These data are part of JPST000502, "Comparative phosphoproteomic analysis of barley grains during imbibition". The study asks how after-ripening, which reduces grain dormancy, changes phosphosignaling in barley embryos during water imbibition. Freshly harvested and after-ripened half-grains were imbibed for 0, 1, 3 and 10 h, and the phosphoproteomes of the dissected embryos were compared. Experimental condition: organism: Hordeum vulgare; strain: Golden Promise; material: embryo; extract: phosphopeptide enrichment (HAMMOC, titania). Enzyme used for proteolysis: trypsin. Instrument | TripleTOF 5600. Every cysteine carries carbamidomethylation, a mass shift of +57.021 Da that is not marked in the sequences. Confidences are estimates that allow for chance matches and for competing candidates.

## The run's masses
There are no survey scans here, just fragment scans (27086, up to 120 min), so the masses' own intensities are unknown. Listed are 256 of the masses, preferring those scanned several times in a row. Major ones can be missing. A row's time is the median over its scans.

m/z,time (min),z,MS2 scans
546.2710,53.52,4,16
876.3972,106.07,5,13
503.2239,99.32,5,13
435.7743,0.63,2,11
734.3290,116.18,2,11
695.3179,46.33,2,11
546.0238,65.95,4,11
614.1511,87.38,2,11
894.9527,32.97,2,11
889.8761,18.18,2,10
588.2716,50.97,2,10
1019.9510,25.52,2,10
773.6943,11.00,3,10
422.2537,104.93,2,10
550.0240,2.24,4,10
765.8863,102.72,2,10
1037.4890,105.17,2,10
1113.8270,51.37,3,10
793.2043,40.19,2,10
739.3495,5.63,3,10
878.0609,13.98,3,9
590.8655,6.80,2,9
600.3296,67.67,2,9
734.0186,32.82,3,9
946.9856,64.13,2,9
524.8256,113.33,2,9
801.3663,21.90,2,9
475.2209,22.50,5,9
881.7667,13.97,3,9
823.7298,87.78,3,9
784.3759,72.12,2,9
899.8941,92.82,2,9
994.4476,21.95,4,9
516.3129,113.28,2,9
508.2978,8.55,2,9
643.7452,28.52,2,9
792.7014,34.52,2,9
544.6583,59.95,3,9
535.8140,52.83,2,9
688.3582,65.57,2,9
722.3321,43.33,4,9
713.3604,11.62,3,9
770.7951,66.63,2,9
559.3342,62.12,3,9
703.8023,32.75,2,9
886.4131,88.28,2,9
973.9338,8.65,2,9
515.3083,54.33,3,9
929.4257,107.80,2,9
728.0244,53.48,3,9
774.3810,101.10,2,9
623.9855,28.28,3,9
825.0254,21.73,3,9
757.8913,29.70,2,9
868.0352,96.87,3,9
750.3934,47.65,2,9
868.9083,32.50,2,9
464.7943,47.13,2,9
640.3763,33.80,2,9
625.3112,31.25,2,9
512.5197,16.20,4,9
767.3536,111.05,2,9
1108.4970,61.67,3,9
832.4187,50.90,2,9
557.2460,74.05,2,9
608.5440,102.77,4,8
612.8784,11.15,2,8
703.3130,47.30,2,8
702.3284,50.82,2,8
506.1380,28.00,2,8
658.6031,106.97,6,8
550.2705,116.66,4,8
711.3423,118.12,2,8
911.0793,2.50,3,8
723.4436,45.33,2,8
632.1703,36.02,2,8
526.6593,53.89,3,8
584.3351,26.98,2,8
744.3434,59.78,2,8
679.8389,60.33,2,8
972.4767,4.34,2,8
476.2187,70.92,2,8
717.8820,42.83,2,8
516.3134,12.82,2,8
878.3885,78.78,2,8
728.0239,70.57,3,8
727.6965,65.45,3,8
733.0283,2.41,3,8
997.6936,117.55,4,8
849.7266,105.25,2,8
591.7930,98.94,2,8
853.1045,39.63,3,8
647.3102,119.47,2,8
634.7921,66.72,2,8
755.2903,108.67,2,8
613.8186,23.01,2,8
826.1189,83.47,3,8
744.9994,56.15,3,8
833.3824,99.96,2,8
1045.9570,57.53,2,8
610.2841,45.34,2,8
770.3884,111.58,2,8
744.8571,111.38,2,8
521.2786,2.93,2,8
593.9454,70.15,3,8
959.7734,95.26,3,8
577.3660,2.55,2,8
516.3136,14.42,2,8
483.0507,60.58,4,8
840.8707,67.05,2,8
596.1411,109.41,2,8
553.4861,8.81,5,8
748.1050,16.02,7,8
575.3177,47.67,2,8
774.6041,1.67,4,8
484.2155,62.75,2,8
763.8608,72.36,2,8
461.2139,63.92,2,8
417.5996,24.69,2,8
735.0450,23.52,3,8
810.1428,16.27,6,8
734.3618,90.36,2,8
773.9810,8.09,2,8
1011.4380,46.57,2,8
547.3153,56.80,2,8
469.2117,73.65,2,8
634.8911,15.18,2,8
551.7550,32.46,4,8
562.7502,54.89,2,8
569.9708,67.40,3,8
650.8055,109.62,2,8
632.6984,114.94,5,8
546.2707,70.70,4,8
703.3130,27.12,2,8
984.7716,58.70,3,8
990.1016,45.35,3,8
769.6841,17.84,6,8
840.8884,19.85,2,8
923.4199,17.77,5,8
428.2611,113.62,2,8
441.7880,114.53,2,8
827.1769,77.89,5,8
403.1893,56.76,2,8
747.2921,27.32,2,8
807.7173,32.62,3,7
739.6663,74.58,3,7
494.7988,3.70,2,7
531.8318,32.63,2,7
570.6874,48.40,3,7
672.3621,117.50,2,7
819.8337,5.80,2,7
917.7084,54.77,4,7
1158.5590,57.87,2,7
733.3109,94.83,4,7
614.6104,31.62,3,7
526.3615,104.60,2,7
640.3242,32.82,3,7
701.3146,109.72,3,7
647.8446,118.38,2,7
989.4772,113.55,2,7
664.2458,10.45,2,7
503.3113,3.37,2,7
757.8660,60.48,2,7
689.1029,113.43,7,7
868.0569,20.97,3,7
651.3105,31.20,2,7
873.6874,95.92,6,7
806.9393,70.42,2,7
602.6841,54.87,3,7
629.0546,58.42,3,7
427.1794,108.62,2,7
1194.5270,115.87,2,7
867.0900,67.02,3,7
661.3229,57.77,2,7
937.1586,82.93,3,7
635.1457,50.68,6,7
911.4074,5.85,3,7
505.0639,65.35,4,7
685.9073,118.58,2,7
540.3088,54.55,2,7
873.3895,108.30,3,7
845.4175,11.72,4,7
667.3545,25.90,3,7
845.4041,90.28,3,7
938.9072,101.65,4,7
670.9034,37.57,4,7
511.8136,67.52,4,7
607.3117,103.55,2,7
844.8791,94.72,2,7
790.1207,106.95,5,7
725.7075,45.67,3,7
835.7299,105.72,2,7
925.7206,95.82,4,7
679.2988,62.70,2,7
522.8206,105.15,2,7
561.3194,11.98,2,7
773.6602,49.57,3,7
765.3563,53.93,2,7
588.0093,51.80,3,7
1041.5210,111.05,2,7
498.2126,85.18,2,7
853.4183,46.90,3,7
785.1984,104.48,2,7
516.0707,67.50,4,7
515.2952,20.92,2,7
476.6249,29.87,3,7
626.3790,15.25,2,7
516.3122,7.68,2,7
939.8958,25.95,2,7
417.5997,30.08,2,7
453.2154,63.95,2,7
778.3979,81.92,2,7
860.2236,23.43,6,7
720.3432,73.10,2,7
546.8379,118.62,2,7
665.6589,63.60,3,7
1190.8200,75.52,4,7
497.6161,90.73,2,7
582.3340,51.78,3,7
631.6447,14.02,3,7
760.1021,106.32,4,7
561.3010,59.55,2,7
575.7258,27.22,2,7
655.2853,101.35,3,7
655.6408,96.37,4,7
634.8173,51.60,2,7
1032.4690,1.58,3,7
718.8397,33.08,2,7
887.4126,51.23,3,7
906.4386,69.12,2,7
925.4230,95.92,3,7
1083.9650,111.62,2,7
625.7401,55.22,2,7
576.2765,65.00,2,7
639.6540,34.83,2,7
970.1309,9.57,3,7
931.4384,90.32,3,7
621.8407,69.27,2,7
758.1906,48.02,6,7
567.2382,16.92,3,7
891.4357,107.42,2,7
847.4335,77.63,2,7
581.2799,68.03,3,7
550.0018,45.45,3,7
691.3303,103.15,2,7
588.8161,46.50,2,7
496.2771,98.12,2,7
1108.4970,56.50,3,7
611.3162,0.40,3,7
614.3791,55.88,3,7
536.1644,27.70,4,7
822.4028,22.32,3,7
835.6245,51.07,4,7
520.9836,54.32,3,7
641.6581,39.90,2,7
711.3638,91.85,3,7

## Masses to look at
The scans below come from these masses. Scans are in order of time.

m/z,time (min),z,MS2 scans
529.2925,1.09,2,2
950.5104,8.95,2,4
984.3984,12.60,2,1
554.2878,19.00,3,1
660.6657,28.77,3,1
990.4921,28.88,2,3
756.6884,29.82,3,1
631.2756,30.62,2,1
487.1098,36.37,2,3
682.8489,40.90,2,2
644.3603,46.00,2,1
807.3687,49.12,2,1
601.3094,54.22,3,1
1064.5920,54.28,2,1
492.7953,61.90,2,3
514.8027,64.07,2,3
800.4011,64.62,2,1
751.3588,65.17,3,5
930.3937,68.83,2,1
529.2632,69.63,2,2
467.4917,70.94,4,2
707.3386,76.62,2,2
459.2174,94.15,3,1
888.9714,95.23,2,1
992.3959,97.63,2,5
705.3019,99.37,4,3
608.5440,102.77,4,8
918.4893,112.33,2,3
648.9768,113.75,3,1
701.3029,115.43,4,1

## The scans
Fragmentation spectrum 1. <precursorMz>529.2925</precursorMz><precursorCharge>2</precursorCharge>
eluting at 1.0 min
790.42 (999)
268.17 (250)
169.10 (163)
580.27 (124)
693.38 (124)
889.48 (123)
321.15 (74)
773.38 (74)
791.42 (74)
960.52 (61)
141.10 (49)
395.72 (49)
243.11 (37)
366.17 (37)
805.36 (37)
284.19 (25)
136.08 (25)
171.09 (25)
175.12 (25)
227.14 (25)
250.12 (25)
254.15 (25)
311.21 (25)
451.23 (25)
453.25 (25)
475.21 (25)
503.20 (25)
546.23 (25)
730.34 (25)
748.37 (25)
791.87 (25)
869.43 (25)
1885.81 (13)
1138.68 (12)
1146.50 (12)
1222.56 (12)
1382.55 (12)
Fragment matches: 175.12: y1 +R, 580.27: y5, 693.38: y6 +L, 790.42: y7 +P, 395.72: y7^2, 889.48: y8 +V, 960.52: y9 +A, 169.10: b2 +PA, 268.17: b3 +V, 321.15: y2-NH3, 773.38: y7-NH3, 141.10: a2, 453.25: PLGAN internal, 136.08: Y immonium
Candidates, best first: {"PAVPLGANYR": 0.99}

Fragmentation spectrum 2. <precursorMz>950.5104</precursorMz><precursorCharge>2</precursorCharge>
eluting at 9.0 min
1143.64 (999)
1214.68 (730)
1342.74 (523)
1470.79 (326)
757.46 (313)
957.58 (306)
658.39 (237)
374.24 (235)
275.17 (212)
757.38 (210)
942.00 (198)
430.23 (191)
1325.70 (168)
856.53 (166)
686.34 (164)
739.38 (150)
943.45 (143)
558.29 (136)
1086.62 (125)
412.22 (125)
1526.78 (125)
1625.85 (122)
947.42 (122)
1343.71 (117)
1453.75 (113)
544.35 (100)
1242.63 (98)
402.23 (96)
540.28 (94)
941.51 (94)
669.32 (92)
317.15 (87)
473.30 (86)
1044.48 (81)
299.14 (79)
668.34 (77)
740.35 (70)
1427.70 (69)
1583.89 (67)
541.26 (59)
Fragment matches: 275.17: y3 +GAK, 374.24: y4 +V, 473.30: y5 +V, 544.35: y6 +A, 658.39: y7 +N, 757.46: y8 +V, 856.53: y9 +V, 957.58: y10 +T, 1086.62: y11 +E, 1143.64: y12 +G, 1214.68: y13 +A, 1342.74: y14 +Q, 1470.79: y15 +Q, 1583.89: y16 +L, 317.15: b4, 430.23: b5 +L, 558.29: b6 +Q, 686.34: b7 +Q, 757.38: b8 +A, 943.45: b10 +GE, 1044.48: b11 +T, 1242.63: b13 +VV, 1427.70: b15 +NA, 1526.78: b16 +V, 1625.85: b17 +V, 1325.70: y14-NH3, 1453.75: y15-NH3, 299.14: b4-H2O, 412.22: b5-H2O, 540.28: b6-H2O, 541.26: b6-NH3, 668.34: b7-H2O, 669.32: b7-NH3, 739.38: b8-H2O, 740.35: b8-NH3, 402.23: a5, 941.51: p-H2O^2, 942.00: p-NH3^2
Candidates, best first: {"TGSALQQAGETVVNAVVGAK": 0.99}

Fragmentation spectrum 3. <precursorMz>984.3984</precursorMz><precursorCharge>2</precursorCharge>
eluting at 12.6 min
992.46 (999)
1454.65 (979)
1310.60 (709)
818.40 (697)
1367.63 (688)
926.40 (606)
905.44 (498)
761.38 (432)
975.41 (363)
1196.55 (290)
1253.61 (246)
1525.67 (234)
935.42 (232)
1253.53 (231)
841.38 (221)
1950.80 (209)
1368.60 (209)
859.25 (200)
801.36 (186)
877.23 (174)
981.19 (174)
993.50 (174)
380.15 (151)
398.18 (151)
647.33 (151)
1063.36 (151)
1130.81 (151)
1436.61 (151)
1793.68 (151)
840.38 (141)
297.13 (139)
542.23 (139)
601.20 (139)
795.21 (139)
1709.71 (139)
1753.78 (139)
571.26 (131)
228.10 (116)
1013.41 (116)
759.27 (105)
Fragment matches: 647.33: y5, 761.38: y7 +GG, 818.40: y8 +G, 905.44: y9 +S, 992.46: y10 +S, 1196.55: y12 +GF, 1310.60: y14 +GG, 1367.63: y15 +G, 1454.65: y16 +S, 1525.67: y17 +A, 601.20: b6, 1063.36: b12, 1793.68: b20, 801.36: y8-NH3, 1436.61: y16-H2O, 841.38: y19-H3PO4^2, 935.42: p-H3PO4^2, 975.41: p-H2O^2
Candidates, best first: {"TSS[+79.9663]SASGGGGFSSGGGNNMLR": 0.35, "TSSS[+79.9663]ASGGGGFSSGGGNNMLR": 0.30, "TS[+79.9663]SSASGGGGFSSGGGNNMLR": 0.15, "T[+79.9663]SSSASGGGGFSSGGGNNMLR": 0.15}
The site of the modification is ambiguous.

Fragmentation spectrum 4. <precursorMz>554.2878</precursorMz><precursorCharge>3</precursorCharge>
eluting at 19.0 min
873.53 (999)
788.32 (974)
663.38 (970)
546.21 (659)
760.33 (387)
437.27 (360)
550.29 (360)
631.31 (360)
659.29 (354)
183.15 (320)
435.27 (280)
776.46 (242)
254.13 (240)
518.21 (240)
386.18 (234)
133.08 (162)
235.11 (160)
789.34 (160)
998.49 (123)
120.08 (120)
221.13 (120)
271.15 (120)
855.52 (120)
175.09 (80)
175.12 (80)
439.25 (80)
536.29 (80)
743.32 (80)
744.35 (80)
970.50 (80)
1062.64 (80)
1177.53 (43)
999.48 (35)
Fragment matches: 175.12: y1 +R, 435.27: y3 +FL, 550.29: y4 +D, 663.38: y5 +L, 776.46: y6 +L, 873.53: y7 +P, 437.27: y7^2, 271.15: b2 +NR, 386.18: b3 +D, 546.21: b4 +C, 659.29: b5 +L, 788.32: b6 +E, 855.52: y7-H2O, 254.13: b2-NH3, 120.08: F immonium
Candidates, best first: {"NRDCLEPLLDFLR": 0.99}

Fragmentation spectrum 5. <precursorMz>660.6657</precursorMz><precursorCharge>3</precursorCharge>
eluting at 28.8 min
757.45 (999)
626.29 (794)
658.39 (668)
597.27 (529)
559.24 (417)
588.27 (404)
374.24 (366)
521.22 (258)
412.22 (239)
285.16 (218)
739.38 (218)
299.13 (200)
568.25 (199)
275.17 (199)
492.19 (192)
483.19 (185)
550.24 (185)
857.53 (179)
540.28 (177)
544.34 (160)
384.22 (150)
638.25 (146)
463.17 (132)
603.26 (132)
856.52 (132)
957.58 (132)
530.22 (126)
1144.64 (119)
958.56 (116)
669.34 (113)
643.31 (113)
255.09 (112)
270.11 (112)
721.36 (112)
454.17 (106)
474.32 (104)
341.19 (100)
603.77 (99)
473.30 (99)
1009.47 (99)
Against scan 2, the neutral mass is about 79.97 Da heavier. Recurring here: that scan's y3, y4, y5, y6, y7, y8, y9 and y10. Shifted by that mass: that scan's b6 to 638.25.
Fragment matches: 275.17: y3 +GAK, 374.24: y4 +V, 473.30: y5 +V, 544.34: y6 +A, 658.39: y7 +N, 757.45: y8 +V, 856.52: y9 +V, 957.58: y10 +T, 638.25: b6, 299.13: b4-H3PO4, 412.22: b5-H3PO4, 492.19: b5-H2O, 540.28: b6-H3PO4, 739.38: b8-H3PO4, 285.16: VNA internal, 384.22: VVNA internal
Candidates, best first: {"TGS[+79.9663]ALQQAGETVVNAVVGAK": 0.65, "T[+79.9663]GSALQQAGETVVNAVVGAK": 0.35}
The site of the modification is ambiguous.

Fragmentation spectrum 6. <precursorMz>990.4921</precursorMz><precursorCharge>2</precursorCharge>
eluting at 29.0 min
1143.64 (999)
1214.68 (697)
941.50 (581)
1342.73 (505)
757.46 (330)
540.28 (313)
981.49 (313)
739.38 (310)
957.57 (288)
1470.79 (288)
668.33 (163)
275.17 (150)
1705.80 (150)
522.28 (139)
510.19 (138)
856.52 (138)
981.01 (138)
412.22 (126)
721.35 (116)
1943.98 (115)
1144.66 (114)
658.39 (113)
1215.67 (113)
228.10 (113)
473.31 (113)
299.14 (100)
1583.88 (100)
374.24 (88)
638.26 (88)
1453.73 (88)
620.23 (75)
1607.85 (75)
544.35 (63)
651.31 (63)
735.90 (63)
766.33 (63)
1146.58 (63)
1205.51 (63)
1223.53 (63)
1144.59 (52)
Relative to scan 2, this peptide measures about 79.96 Da heavier. Recurring here: that scan's y8, y9, y10, y12, y13, y14, y15 and y16. Shifted by that mass: that scan's b5 to 510.19, b6 to 638.26, b17 to 1705.80.
Fragment matches: 275.17: y3 +GAK, 374.24: y4 +V, 473.31: y5 +V, 544.35: y6 +A, 658.39: y7 +N, 757.46: y8 +V, 856.52: y9 +V, 957.57: y10 +T, 1143.64: y12 +GE, 1214.68: y13 +A, 1342.73: y14 +Q, 1470.79: y15 +Q, 735.90: y15^2, 1583.88: y16 +L, 510.19: b5, 638.26: b6 +Q, 1223.53: b12, 1705.80: b17, 228.10: b3-H3PO4, 299.14: b4-H3PO4, 412.22: b5-H3PO4, 540.28: b6-H3PO4, 620.23: b6-H2O, 668.33: b7-H3PO4, 739.38: b8-H3PO4, 1205.51: b12-H2O, 1607.85: b17-H3PO4, 941.50: p-H3PO4^2, 981.49: p-H2O^2
Candidates, best first: {"T[+79.9663]GSALQQAGETVVNAVVGAK": 0.50, "TGS[+79.9663]ALQQAGETVVNAVVGAK": 0.50}
The site of the modification is ambiguous.

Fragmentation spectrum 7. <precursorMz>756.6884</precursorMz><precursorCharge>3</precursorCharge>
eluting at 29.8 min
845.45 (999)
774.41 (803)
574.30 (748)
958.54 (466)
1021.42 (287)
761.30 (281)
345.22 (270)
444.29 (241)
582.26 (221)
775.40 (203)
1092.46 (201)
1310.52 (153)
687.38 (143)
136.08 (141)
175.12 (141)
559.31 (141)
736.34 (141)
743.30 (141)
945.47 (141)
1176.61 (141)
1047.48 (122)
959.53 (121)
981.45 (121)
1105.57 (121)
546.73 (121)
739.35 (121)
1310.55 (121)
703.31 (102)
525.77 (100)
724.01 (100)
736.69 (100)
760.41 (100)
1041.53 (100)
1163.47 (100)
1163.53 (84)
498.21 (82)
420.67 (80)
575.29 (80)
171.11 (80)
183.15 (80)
Fragment matches: 175.12: y1 +R, 345.22: y3 +AV, 444.29: y4 +V, 559.31: y5 +D, 687.38: y6 +Q, 774.41: y7 +S, 845.45: y8 +A, 958.54: y9 +L, 1105.57: y10 +M[+15.9949], 1176.61: y11 +A, 761.30: b7, 1021.42: b9 +PY, 1092.46: b10 +A, 546.73: b10^2, 1163.47: b11 +A, 1310.52: b12 +M[+15.9949], 1047.48: b20^2, 743.30: b7-H2O, 703.31: b13-H2O^2, 171.11: VA internal, 136.08: Y immonium
Candidates, best first: {"ADRDESSPYAAM[+15.9949]LASQDVAVR": 0.99}

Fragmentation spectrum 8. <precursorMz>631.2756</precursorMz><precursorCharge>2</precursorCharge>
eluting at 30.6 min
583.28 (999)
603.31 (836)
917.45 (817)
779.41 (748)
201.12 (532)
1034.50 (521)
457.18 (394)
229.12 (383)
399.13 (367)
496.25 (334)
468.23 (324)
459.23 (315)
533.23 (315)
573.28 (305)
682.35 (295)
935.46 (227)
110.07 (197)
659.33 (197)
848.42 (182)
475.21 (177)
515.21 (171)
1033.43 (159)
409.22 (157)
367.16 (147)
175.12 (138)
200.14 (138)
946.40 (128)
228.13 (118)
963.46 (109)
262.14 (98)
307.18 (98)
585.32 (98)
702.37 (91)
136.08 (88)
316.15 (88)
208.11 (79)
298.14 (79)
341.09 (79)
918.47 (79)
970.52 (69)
Fragment matches: 175.12: y1 +R, 409.22: y3 +SF, 496.25: y4 +S, 583.28: y5 +S, 682.35: y6 +V, 779.41: y7 +P, 946.40: y8 +S[+79.9663], 1033.43: y9 +S, 229.12: b2 +DL, 316.15: b3 +S, 848.42: y8-H3PO4, 935.46: y9-H3PO4, 468.23: y9-H3PO4^2, 298.14: b3-H2O, 201.12: a2
Candidates, best first: {"DLSS[+79.9663]PVSSSFR": 0.99}

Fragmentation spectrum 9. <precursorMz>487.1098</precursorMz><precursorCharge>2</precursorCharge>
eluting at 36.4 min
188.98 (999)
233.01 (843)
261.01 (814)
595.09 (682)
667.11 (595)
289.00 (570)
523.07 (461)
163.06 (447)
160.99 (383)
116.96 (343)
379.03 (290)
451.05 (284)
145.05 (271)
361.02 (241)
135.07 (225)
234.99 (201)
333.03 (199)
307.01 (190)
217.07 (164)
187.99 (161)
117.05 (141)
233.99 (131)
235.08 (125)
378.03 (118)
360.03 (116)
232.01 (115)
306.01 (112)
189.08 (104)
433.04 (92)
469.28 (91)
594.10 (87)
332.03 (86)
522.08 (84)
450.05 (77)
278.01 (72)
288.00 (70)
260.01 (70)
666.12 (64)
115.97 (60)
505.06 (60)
Fragment matches: -
Candidates, best first: no confident match

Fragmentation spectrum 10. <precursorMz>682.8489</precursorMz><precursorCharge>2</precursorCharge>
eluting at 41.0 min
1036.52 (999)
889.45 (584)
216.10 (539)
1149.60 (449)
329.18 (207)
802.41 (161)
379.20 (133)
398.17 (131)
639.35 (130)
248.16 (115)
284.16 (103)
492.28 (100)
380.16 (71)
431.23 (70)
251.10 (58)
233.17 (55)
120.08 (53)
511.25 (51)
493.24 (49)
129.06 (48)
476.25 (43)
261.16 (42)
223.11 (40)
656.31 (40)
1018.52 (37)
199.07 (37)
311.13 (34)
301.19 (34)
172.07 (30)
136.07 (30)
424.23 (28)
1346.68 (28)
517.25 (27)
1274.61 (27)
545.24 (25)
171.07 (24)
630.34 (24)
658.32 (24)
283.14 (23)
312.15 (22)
Fragment matches: 248.16: y2 +TK, 379.20: y3 +M, 492.28: y4 +L, 639.35: y5 +F, 802.41: y6 +Y, 889.45: y7 +S, 1036.52: y8 +F, 1149.60: y9 +I, 216.10: b2 +TN, 329.18: b3 +I, 476.25: b4 +F, 1018.52: y8-H2O, 199.07: b2-NH3, 312.15: b3-NH3, 301.19: a3, 223.11: SY-CO internal, 233.17: IF-CO internal, 251.10: SY internal, 261.16: IF internal, 380.16: FSY-H2O internal, 398.17: FSY internal, 424.23: YFL internal, 493.24: FLMT internal, 511.25: IFSY internal, 545.24: FSYF internal, 120.08: F immonium, 136.07: Y immonium
Candidates, best first: {"TNIFSYFLMTK": 0.99}

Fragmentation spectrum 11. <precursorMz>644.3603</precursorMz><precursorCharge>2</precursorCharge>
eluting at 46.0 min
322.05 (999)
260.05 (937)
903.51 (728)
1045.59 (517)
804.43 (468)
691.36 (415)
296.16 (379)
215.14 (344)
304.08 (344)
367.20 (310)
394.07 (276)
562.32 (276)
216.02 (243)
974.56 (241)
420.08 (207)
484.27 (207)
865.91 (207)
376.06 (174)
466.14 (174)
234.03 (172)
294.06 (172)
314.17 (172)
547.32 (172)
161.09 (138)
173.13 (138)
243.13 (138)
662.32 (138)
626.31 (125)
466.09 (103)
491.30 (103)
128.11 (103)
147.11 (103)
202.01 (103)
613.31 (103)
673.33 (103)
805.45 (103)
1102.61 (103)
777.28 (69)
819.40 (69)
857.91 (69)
Fragment matches: 147.11: y1 +K, 562.32: y6, 691.36: y7 +E, 804.43: y8 +I, 903.51: y9 +V, 974.56: y10 +A, 1045.59: y11 +A, 243.13: b2 +EI, 314.17: b3 +A, 484.27: b5 +AV, 296.16: b3-H2O, 367.20: b4-H2O, 215.14: a2
Candidates, best first: {"EIAAVIEAGSVTK": 0.85, "other": 0.15}

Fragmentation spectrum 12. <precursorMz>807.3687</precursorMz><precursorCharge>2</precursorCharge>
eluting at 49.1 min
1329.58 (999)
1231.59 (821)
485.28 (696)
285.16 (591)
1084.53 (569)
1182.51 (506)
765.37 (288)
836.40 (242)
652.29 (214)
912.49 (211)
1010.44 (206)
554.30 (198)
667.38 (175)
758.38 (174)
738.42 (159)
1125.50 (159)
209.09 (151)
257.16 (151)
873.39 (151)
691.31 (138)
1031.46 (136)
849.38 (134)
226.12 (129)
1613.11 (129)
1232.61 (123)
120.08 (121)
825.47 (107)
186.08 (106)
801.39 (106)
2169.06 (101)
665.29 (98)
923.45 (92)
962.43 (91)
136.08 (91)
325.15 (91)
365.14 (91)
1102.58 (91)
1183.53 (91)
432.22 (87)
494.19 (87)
Fragment matches: 485.28: y5, 652.29: y6 +S[+79.9663], 765.37: y7 +L, 836.40: y8 +A, 923.45: y9 +S, 1125.50: y11 +DS, 1182.51: y12 +G, 1329.58: y13 +F, 665.29: y13^2, 186.08: b2 +NA, 285.16: b3 +V, 432.22: b4 +F, 691.31: b7 +GDS, 849.38: b9 +SA, 554.30: y6-H3PO4, 667.38: y7-H3PO4, 738.42: y8-H3PO4, 825.47: y9-H3PO4, 912.49: y10-H3PO4, 1084.53: y12-H3PO4, 1231.59: y13-H3PO4, 257.16: a3, 758.38: p-H3PO4^2, 120.08: F immonium
Candidates, best first: {"NAVFGDSSALS[+79.9663]PGGVR": 0.99}

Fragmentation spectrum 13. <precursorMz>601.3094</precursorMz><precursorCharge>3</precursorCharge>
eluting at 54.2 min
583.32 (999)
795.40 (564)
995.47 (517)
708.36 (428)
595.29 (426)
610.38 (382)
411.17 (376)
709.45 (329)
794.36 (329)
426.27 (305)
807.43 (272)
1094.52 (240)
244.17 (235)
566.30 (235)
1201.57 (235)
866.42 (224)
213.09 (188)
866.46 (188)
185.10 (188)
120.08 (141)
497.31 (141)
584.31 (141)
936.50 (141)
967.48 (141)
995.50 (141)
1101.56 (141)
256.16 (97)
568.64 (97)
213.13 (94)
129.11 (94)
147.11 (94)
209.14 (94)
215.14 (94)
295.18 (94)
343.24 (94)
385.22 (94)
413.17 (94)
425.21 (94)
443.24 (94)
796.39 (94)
Fragment matches: 147.11: y1 +K, 244.17: y2 +P, 411.17: y3 +S[+79.9663], 595.29: y5 +AL, 708.36: y6 +I, 807.43: y7 +V, 936.50: y8 +E, 583.32: b5, 795.40: b7 +PD, 866.42: b8 +A, 995.47: b9 +E, 1094.52: b10 +V, 426.27: y4-H3PO4, 497.31: y5-H3PO4, 610.38: y6-H3PO4, 709.45: y7-H3PO4, 1201.57: y11-H2O, 566.30: b5-NH3, 425.21: b8-NH3^2, 129.11: a1, 343.24: a3, 967.48: a9, 568.64: p-H3PO4^3, 215.14: TL internal
Candidates, best first: {"RTLPDPDAEVIALS[+79.9663]PK": 0.99}

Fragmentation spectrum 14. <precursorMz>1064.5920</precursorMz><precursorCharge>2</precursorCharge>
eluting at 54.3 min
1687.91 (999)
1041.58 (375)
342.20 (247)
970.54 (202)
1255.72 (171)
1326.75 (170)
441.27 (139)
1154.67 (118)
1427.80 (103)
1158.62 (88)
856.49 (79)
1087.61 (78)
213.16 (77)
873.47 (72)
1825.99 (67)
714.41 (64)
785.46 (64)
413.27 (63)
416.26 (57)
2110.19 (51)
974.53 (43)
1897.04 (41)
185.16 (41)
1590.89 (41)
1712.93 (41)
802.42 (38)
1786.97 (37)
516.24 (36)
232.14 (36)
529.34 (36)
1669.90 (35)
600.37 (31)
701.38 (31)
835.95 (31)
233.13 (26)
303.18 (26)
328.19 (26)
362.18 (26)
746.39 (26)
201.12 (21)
Fragment matches: 232.14: y2 +GR, 303.18: y3 +A, 416.26: y4 +L, 529.34: y5 +L, 714.41: y7 +NA, 785.46: y8 +A, 856.49: y9 +A, 970.54: y10 +N, 1041.58: y11 +A, 1154.67: y12 +L, 1255.72: y13 +T, 1326.75: y14 +A, 1427.80: y15 +T, 1590.89: y16 +Y, 1687.91: y17 +P, 1786.97: y18 +V, 213.16: b2 +LV, 342.20: b3 +E, 441.27: b4 +V, 701.38: b6 +PY, 802.42: b7 +T, 873.47: b8 +A, 974.53: b9 +T, 1087.61: b10 +L, 1158.62: b11 +A, 1712.93: b17, 1825.99: b18 +L, 1897.04: b19 +A, 1669.90: y17-H2O, 835.95: y17-NH3^2, 185.16: a2, 413.27: a4, 328.19: VEV internal
Candidates, best first: {"LVEVPYTATLANAANALLAGR": 0.99}

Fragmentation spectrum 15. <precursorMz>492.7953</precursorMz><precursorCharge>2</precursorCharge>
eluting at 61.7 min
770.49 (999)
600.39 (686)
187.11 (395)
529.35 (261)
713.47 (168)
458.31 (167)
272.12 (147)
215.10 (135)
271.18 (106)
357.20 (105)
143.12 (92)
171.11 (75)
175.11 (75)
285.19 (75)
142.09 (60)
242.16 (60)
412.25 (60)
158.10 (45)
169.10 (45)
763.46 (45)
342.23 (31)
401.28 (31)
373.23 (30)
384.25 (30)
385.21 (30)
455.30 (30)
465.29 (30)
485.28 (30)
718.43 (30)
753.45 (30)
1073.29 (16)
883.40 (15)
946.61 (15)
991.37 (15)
Fragment matches: 401.28: y3 +ILR, 458.31: y4 +G, 529.35: y5 +A, 600.39: y6 +A, 713.47: y7 +L, 770.49: y8 +G, 215.10: b2 +DV, 272.12: b3 +G, 385.21: b4 +L, 271.18: y2-NH3, 187.11: a2, 171.11: GL internal
Candidates, best first: {"DVGLAAGILR": 0.75, "DVGLAAGLLR": 0.25}
Leucine and isoleucine cannot be told apart here.

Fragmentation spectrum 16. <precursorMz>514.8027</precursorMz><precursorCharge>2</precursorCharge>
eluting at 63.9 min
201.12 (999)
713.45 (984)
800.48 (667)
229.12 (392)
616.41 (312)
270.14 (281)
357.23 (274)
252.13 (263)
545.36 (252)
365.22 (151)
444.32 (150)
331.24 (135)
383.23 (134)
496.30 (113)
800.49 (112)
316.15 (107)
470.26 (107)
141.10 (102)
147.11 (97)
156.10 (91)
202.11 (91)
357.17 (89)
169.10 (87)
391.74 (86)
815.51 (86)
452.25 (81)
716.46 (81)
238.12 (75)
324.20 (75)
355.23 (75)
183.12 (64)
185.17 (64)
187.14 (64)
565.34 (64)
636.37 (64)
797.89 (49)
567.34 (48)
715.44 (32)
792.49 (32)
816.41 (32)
Fragment matches: 147.11: y1 +K, 331.24: y3 +LA, 444.32: y4 +L, 545.36: y5 +T, 616.41: y6 +A, 713.45: y7 +P, 357.23: y7^2, 800.49: y8 +S, 229.12: b2 +DL, 316.15: b3 +S, 391.74: y8-H2O^2, 201.12: a2, 252.13: PAT-H2O internal, 270.14: PAT internal
Candidates, best first: {"DLSPATLLAK": 0.99}

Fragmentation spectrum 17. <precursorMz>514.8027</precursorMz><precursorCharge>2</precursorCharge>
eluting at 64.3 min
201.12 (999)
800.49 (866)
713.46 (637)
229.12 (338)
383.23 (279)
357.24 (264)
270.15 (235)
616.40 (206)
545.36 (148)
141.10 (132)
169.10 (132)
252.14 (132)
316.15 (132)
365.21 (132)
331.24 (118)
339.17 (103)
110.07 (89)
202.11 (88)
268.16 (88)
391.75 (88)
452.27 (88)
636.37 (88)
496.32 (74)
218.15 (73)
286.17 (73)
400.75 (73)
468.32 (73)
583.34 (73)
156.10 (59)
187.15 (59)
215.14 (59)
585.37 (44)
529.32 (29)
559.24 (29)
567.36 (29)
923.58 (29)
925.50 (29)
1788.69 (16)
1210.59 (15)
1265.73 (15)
Same precursor as scan 16 and at about the same time. Recurring here: that scan's b2, b3, y3, y5, y6, y7, y7^2 and y8.
Fragment matches: 331.24: y3 +LAK, 545.36: y5 +TL, 616.40: y6 +A, 713.46: y7 +P, 357.24: y7^2, 800.49: y8 +S, 400.75: y8^2, 229.12: b2 +DL, 316.15: b3 +S, 391.75: y8-H2O^2, 201.12: a2, 169.10: PA internal, 187.15: TL-CO internal, 215.14: TL internal, 252.14: PAT-H2O internal, 270.15: PAT internal, 383.23: PATL internal, 496.32: PATLL internal
Candidates, best first: {"DLSPATLLAK": 0.99}

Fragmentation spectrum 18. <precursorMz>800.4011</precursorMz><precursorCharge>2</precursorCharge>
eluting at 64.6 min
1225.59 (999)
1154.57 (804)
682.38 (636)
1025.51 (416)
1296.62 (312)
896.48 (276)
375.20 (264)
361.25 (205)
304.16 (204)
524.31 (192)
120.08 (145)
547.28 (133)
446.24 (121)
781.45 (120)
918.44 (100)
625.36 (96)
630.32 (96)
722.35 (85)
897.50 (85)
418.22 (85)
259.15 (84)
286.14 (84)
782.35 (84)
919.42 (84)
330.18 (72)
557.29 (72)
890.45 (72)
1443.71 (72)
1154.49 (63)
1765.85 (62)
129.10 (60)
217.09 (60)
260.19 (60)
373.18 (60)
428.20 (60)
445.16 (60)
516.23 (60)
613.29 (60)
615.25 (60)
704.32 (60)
Fragment matches: 260.19: y2 +IK, 361.25: y3 +T, 524.31: y4 +Y, 625.36: y5 +T, 682.38: y6 +G, 781.45: y7 +V, 896.48: y8 +D, 1025.51: y9 +E, 1154.57: y10 +E, 1225.59: y11 +A, 1296.62: y12 +A, 1443.71: y13 +F, 722.35: y13^2, 304.16: b3 +GVF, 375.20: b4 +A, 446.24: b5 +A, 704.32: b7 +EE, 129.10: a2, 445.16: AEED internal
Candidates, best first: {"GVFAAEEDVGTYTIK": 0.99}

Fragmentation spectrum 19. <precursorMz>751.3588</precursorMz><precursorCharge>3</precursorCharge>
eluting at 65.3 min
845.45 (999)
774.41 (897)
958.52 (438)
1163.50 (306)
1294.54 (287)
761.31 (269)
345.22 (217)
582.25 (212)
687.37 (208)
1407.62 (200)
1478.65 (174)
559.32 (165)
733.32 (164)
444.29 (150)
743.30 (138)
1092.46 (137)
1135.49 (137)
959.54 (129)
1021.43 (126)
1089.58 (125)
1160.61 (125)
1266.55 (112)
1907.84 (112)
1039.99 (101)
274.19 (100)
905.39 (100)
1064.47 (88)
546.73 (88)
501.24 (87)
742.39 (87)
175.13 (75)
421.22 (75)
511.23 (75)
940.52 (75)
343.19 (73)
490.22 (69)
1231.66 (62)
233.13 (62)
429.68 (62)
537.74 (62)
Compared with scan 7, the neutral mass is about 15.99 Da lighter. Shared peaks include that scan's b10^2, y3, y4, y5, y6, y7, y8 and y9. Shifted by that mass: that scan's b12 to 1294.54, y10 to 1089.58, y11 to 1160.61.
Fragment matches: 274.19: y2 +VR, 345.22: y3 +A, 444.29: y4 +V, 559.32: y5 +D, 687.37: y6 +Q, 774.41: y7 +S, 845.45: y8 +A, 958.52: y9 +L, 1089.58: y10 +M, 1160.61: y11 +A, 1231.66: y12 +A, 761.31: b7, 429.68: b8^2 +P, 1021.43: b9 +Y, 1092.46: b10 +A, 546.73: b10^2, 1163.50: b11 +A, 582.25: b11^2, 1294.54: b12 +M, 1407.62: b13 +L, 1478.65: b14 +A, 1907.84: b18, 940.52: y9-H2O, 743.30: b7-H2O, 537.74: b10-H2O^2, 733.32: a7, 1064.47: a10
Candidates, best first: {"ADRDESSPYAAMLASQDVAVR": 0.99}

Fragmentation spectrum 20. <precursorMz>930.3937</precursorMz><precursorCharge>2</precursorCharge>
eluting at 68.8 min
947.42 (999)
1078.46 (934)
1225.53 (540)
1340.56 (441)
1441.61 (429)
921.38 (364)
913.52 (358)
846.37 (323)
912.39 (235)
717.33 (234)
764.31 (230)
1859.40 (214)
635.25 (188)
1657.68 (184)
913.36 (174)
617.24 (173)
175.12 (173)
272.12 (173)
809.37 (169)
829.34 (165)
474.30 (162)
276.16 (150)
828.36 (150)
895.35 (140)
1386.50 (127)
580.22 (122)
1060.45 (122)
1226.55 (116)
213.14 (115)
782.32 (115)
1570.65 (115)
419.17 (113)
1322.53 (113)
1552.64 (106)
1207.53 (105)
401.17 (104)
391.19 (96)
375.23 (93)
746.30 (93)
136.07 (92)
Fragment matches: 175.12: y1 +R, 276.16: y2 +T, 375.23: y3 +V, 474.30: y4 +V, 717.33: y5 +Y[+79.9663], 846.37: y6 +E, 947.42: y7 +T, 1078.46: y8 +M, 1225.53: y9 +F, 1340.56: y10 +D, 1441.61: y11 +T, 1570.65: y12 +E, 1657.68: y13 +S, 829.34: y13^2, 635.25: b6, 782.32: b7 +F, 913.36: b8 +M, 1386.50: b11 +TEY[+79.9663], 828.36: y6-H2O, 1060.45: y8-H2O, 1207.53: y9-H2O, 1322.53: y10-H2O, 1552.64: y12-H2O, 272.12: b3-H2O, 401.17: b4-H2O, 617.24: b6-H2O, 764.31: b7-H2O, 895.35: b8-H2O, 921.38: p-H2O^2
Candidates, best first: {"TTSETDFMTEY[+79.9663]VVTR": 0.99}

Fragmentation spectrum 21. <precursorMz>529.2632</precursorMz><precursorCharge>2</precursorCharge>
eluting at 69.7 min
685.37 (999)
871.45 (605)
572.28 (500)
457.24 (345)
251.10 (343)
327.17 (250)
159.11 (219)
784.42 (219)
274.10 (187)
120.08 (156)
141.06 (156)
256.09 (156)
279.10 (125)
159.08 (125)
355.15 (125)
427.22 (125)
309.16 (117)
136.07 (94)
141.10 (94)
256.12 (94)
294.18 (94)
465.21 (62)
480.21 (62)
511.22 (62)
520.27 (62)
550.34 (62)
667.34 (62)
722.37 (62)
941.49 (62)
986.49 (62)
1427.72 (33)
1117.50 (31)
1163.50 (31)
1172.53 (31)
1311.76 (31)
Fragment matches: 294.18: y2 +FK, 457.24: y3 +Y, 572.28: y4 +D, 685.37: y5 +I, 784.42: y6 +V, 871.45: y7 +S, 986.49: y8 +D, 274.10: b3 +ADS, 667.34: y5-H2O, 427.22: y7-H2O^2, 159.08: a2, 520.27: p-H2O^2, 251.10: DY-CO internal, 279.10: DY internal
Candidates, best first: {"ADSVIDYFK": 0.99}

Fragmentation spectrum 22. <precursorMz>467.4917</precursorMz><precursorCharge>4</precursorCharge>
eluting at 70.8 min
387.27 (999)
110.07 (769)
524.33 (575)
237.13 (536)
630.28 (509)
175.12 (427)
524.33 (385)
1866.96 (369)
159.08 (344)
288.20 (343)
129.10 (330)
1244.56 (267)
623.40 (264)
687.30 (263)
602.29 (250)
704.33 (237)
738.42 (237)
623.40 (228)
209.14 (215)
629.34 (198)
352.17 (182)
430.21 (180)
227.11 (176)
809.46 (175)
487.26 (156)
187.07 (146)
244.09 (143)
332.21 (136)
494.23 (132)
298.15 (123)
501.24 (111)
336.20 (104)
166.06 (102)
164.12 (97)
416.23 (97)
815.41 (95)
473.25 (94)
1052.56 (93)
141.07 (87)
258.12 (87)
Fragment matches: 175.12: y1 +R, 288.20: y2 +L, 387.27: y3 +V, 524.33: y4 +H, 623.40: y5 +V, 738.42: y6 +D, 809.46: y7 +A, 1052.56: y10 +GDA, 187.07: b2 +DA, 430.21: b4 +SR, 501.24: b5 +A, 630.28: b6 +E, 687.30: b7 +G, 815.41: b8 +K, 494.23: b10^2 +GD, 1244.56: b13 +AAD, 159.08: a2, 473.25: a5, 602.29: a6, 209.14: VH-CO internal, 237.13: VH internal, 244.09: GDA internal, 336.20: VHV internal, 110.07: H immonium
Candidates, best first: {"DASRAEGKGDAADVHVLR": 0.99}

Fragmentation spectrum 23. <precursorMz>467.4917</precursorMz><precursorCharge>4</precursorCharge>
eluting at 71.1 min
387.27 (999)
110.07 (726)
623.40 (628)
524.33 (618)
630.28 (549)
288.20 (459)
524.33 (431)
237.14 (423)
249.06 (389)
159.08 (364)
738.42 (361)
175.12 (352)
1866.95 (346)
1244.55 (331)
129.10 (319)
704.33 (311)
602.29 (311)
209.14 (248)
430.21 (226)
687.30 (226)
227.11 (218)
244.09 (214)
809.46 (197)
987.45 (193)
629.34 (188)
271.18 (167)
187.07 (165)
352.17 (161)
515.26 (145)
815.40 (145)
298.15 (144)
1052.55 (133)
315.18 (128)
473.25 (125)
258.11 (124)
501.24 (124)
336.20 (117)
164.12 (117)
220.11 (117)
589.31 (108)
Same precursor as scan 22 and at about the same time. Shared peaks include scan 22's y1, y2, y3, y4, y5, y6, y7 and y10.
Fragment matches: 175.12: y1 +R, 288.20: y2 +L, 387.27: y3 +V, 524.33: y4 +H, 623.40: y5 +V, 738.42: y6 +D, 809.46: y7 +A, 1052.55: y10 +GDA, 187.07: b2 +DA, 430.21: b4 +SR, 501.24: b5 +A, 630.28: b6 +E, 687.30: b7 +G, 815.40: b8 +K, 987.45: b10 +GD, 1244.55: b13 +AAD, 271.18: y2-NH3, 159.08: a2, 473.25: a5, 602.29: a6, 1866.95: p, 209.14: VH-CO internal, 237.14: VH internal, 244.09: GDA internal, 258.11: AEG internal, 315.18: ASR internal, 336.20: VHV internal, 110.07: H immonium
Candidates, best first: {"DASRAEGKGDAADVHVLR": 0.99}

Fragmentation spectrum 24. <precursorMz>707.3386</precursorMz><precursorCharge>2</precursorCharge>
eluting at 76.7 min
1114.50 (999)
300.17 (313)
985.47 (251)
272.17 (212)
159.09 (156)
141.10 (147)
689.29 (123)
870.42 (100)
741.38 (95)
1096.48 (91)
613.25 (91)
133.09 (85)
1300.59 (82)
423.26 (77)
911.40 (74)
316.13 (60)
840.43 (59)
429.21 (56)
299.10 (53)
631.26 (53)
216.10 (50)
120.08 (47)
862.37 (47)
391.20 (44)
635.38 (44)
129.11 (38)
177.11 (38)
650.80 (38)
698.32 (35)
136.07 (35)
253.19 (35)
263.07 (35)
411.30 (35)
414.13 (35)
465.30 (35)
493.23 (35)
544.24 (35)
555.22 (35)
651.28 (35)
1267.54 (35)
Fragment matches: 423.26: y3 +YIK, 741.38: y6 +GFN, 870.42: y7 +E, 985.47: y8 +D, 493.23: y8^2, 1114.50: y9 +E, 1300.59: y10 +W, 650.80: y10^2, 300.17: b2 +IW, 429.21: b3 +E, 544.24: b4 +D, 1267.54: b10, 1096.48: y9-H2O, 272.17: a2, 698.32: p-H2O^2, 316.13: WE internal, 120.08: F immonium, 136.07: Y immonium, 159.09: W immonium
Candidates, best first: {"IWEDEGFNYIK": 0.99}

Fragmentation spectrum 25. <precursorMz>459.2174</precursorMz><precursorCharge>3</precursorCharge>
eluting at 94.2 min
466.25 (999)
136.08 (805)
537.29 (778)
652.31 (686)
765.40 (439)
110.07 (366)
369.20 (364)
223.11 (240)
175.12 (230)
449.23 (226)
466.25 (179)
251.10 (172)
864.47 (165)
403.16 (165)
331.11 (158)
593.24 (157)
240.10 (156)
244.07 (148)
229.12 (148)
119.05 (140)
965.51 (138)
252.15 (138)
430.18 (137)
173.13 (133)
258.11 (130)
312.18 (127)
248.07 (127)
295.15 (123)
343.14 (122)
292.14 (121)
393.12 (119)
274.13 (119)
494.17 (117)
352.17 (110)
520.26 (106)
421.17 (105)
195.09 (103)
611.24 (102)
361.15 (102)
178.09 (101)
Fragment matches: 175.12: y1 +R, 312.18: y2 +H, 369.20: y3 +G, 466.25: y4 +P, 537.29: y5 +A, 652.31: y6 +D, 765.40: y7 +I, 864.47: y8 +V, 965.51: y9 +T, 251.10: b2 +YS, 611.24: b5 +CTV, 295.15: y2-NH3, 352.17: y3-NH3, 449.23: y4-NH3, 520.26: y5-NH3, 393.12: b3-H2O, 494.17: b4-H2O, 593.24: b5-H2O, 223.11: a2, 195.09: GH internal, 248.07: SC internal, 292.14: PGH internal, 343.14: CTV-H2O internal, 361.15: CTV internal, 110.07: H immonium, 136.08: Y immonium
Candidates, best first: {"YSCTVIDAPGHR": 0.99}

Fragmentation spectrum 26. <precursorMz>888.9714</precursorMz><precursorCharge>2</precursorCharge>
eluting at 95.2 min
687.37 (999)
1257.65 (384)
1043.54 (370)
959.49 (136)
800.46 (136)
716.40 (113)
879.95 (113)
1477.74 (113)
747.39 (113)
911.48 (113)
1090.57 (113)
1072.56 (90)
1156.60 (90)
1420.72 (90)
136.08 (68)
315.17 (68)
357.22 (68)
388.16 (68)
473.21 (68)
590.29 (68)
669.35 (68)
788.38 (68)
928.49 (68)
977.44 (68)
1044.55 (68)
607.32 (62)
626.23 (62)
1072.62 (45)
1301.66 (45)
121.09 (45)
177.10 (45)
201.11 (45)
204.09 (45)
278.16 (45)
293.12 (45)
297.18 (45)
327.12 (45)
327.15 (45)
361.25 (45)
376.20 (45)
Fragment matches: 361.25: y3 +ITK, 687.37: y6 +PND, 800.46: y7 +I, 928.49: y8 +Q, 1043.54: y9 +D, 1156.60: y10 +L, 1257.65: y11 +T, 1420.72: y12 +Y, 1477.74: y13 +G, 357.22: b4, 1090.57: b10, 1301.66: b12 +PN, 669.35: y6-H2O, 911.48: y8-NH3, 716.40: b7-H2O, 959.49: b9-H2O, 1072.56: b10-H2O, 879.95: p-H2O^2, 136.08: Y immonium
Candidates, best first: {"LSVGYTLDQIPNDITK": 0.99}

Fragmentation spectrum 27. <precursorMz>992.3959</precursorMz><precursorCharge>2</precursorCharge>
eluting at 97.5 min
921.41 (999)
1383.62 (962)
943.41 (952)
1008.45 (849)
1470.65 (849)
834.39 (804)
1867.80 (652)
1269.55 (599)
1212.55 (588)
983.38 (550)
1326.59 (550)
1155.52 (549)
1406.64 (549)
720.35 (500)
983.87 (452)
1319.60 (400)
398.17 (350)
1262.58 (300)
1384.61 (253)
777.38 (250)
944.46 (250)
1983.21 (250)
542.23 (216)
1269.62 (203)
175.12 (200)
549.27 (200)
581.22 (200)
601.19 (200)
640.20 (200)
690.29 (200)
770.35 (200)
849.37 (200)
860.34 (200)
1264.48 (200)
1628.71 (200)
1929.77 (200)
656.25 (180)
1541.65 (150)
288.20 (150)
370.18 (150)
Fragment matches: 175.12: y1 +R, 288.20: y2 +L, 720.35: y6, 777.38: y7 +G, 834.39: y8 +G, 921.41: y9 +S, 1008.45: y10 +S, 1155.52: y11 +F, 1212.55: y12 +G, 1269.55: y13 +G, 1326.59: y14 +G, 1383.62: y15 +G, 1470.65: y16 +S, 1541.65: y17 +A, 1628.71: y18 +S, 601.19: b6, 944.46: y10-CH4SO, 1262.58: y14-CH4SO, 1406.64: y16-CH4SO, 849.37: y19-H3PO4^2, 640.20: b7-H2O, 943.41: p-H3PO4^2, 983.38: p-H2O^2, 983.87: p-NH3^2
Candidates, best first: {"TSS[+79.9663]SASGGGGFSSGGGNNM[+15.9949]LR": 0.55, "TS[+79.9663]SSASGGGGFSSGGGNNM[+15.9949]LR": 0.25, "TSSS[+79.9663]ASGGGGFSSGGGNNM[+15.9949]LR": 0.10, "T[+79.9663]SSSASGGGGFSSGGGNNM[+15.9949]LR": 0.10}
The site of the modification is ambiguous.

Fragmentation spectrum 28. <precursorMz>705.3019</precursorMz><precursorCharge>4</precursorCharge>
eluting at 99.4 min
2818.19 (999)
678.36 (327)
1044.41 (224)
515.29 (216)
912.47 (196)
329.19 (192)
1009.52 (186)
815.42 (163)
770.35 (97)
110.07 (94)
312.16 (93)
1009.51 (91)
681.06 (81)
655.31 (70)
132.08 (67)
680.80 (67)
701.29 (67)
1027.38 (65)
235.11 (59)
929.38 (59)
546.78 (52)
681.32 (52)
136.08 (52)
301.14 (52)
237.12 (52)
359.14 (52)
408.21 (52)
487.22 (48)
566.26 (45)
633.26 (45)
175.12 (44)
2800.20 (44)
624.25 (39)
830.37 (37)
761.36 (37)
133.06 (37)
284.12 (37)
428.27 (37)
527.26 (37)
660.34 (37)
Fragment matches: 175.12: y1 +R, 329.19: y3 +PG, 428.27: y4 +V, 515.29: y5 +S, 678.36: y6 +Y, 815.42: y7 +H, 408.21: y7^2, 912.47: y8 +P, 1009.52: y9 +P, 929.38: b8, 1044.41: b9 +D, 312.16: y3-NH3, 660.34: y6-H2O, 546.78: y10-H3PO4^2, 1027.38: b9-NH3, 633.26: b11-NH3^2, 680.80: p-H3PO4^4, 2818.19: p, 284.12: PAD internal, 110.07: H immonium, 136.08: Y immonium
Candidates, best first: {"NCDQSRPADHTAM[+15.9949]QT[+79.9663]PPHYSVPGR": 0.85, "other": 0.15}

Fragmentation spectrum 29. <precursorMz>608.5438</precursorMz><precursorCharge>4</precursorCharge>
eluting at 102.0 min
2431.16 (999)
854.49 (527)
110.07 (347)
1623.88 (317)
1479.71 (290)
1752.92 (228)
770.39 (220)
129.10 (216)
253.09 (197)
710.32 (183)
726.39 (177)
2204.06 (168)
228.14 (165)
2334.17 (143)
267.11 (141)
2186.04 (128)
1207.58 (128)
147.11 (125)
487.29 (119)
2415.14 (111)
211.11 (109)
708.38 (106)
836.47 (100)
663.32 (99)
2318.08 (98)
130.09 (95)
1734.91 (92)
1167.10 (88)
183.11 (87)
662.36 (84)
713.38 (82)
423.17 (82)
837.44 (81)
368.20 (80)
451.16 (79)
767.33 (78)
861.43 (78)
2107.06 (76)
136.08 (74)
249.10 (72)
Fragment matches: 147.11: y1 +K, 487.29: y5, 854.49: y8 +PNR, 861.43: y16^2, 663.32: y18^3 +HE, 2204.06: y20 +TD, 2318.08: y21 +N, 228.14: b2 +LN, 710.32: b6, 767.33: b7 +G, 129.10: y1-H2O, 130.09: y1-NH3, 836.47: y8-H2O, 837.44: y8-NH3, 1623.88: y16-H3PO4, 1752.92: y17-H3PO4, 2186.04: y20-H2O, 211.11: b2-NH3, 1479.71: b14-H3PO4, 2431.16: p, 253.09: DH internal, 267.11: HE internal, 110.07: H immonium
Candidates, best first: {"LNTDHEGPFGSRVS[+79.9663]PNRPATAK": 0.75, "LNTDHEGPFGS[+79.9663]RVSPNRPATAK": 0.15}
The site of the modification is ambiguous.

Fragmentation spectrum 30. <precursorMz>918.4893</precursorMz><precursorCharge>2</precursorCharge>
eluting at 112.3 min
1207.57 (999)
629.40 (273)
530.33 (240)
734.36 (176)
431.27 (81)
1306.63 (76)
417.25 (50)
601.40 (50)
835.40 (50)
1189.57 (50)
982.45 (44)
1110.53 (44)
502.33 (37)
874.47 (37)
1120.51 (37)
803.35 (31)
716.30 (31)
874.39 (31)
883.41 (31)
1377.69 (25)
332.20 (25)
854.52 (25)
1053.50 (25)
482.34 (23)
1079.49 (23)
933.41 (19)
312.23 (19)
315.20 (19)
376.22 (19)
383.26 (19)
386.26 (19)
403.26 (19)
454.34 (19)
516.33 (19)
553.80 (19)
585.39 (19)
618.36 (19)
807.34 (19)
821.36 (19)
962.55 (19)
Fragment matches: 376.22: y3 +TQK, 734.36: y6 +PTC, 835.40: y7 +T, 1053.50: y9 +AF, 1110.53: y10 +G, 1207.57: y11 +P, 1306.63: y12 +V, 1377.69: y13 +A, 312.23: b3 +VVL, 530.33: b5 +FA, 629.40: b6 +V, 854.52: b9 +PGA, 1189.57: y11-H2O, 332.20: LFA internal, 431.27: VLFA internal
Candidates, best first: {"VVLFAVPGAFTPTCTQK": 0.99}

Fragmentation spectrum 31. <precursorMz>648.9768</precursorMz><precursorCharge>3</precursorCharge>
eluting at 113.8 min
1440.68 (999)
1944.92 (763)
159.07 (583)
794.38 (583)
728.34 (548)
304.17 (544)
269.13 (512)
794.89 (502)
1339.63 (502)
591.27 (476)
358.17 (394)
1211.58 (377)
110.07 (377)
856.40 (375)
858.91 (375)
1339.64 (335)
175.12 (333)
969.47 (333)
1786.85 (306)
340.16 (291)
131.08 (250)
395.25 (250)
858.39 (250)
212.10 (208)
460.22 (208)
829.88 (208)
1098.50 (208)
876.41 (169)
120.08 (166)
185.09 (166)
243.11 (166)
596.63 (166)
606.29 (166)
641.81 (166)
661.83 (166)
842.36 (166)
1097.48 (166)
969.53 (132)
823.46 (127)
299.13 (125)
Fragment matches: 175.12: y1 +R, 304.17: y2 +E, 591.27: y5 +GTE, 728.34: y6 +H, 856.40: y7 +Q, 969.47: y8 +L, 1211.58: y11 +GGQ, 641.81: y12^2 +A, 1339.63: y13 +G, 1440.68: y14 +T, 794.38: y15^2 +F, 829.88: y16^2 +A, 858.39: y17^2 +G, 1786.85: y18 +A, 159.07: b2 +SA, 358.17: b5 +AGA, 606.29: b7 +FT, 212.10: b3-H2O, 269.13: b4-H2O, 340.16: b5-H2O, 1944.92: p, 243.11: GGQ internal, 110.07: H immonium
Candidates, best first: {"SAAGAFTGAGGQLQHGTEER": 0.99}

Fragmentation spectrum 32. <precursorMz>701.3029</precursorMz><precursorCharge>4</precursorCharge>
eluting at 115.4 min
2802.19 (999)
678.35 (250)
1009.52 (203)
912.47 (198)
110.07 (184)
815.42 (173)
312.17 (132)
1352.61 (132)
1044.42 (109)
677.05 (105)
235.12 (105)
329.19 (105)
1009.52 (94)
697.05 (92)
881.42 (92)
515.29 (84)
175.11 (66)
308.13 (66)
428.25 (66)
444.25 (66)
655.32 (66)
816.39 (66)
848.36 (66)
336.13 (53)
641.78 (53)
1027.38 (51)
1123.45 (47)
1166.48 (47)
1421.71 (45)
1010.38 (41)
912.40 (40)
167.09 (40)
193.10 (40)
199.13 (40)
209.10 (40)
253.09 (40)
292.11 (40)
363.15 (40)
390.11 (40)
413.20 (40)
Compared with scan 28, the neutral mass is about 16.00 Da lighter. Recurring here: scan 28's b9, y3, y5, y6, y7, y8 and y9.
Fragment matches: 329.19: y3 +PGR, 515.29: y5 +SV, 678.35: y6 +Y, 815.42: y7 +H, 912.47: y8 +P, 1009.52: y9 +P, 390.11: b3 +NCD, 1044.42: b9, 312.17: y3-NH3, 1027.38: b9-NH3, 848.36: b15-H3PO4^2, 2802.19: p, 110.07: H immonium
Candidates, best first: {"NCDQSRPADHTAMQT[+79.9663]PPHYSVPGR": 0.70, "NCDQSRPADHT[+79.9663]AMQTPPHYSVPGR": 0.20}
The site of the modification is ambiguous.

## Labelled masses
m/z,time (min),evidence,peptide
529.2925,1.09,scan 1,PAVPLGANYR
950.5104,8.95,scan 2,TGSALQQAGETVVNAVVGAK
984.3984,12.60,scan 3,TSS[+79.9663]SASGGGGFSSGGGNNMLR (site uncertain)
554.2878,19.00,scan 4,NRDCLEPLLDFLR
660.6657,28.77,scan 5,TGS[+79.9663]ALQQAGETVVNAVVGAK (site uncertain)
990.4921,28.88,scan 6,T[+79.9663]GSALQQAGETVVNAVVGAK (site uncertain)
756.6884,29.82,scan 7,ADRDESSPYAAM[+15.9949]LASQDVAVR
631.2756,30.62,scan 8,DLSS[+79.9663]PVSSSFR
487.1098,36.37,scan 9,not assigned
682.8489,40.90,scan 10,TNIFSYFLMTK
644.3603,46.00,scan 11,EIAAVIEAGSVTK
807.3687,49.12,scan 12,NAVFGDSSALS[+79.9663]PGGVR
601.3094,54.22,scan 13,RTLPDPDAEVIALS[+79.9663]PK
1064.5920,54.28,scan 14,LVEVPYTATLANAANALLAGR
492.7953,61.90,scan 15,DVGLAAGILR (I or L uncertain)
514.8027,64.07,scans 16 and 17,DLSPATLLAK
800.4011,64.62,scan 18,GVFAAEEDVGTYTIK
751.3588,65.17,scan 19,ADRDESSPYAAMLASQDVAVR
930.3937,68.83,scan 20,TTSETDFMTEY[+79.9663]VVTR
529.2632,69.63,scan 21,ADSVIDYFK
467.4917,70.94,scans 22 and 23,DASRAEGKGDAADVHVLR
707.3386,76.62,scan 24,IWEDEGFNYIK
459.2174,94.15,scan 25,YSCTVIDAPGHR
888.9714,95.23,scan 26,LSVGYTLDQIPNDITK
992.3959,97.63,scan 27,TSS[+79.9663]SASGGGGFSSGGGNNM[+15.9949]LR (site uncertain)
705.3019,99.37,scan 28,NCDQSRPADHTAM[+15.9949]QT[+79.9663]PPHYSVPGR
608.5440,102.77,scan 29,LNTDHEGPFGSRVS[+79.9663]PNRPATAK (site uncertain)
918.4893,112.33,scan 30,VVLFAVPGAFTPTCTQK
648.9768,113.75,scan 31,SAAGAFTGAGGQLQHGTEER
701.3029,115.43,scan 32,NCDQSRPADHTAMQT[+79.9663]PPHYSVPGR (site uncertain)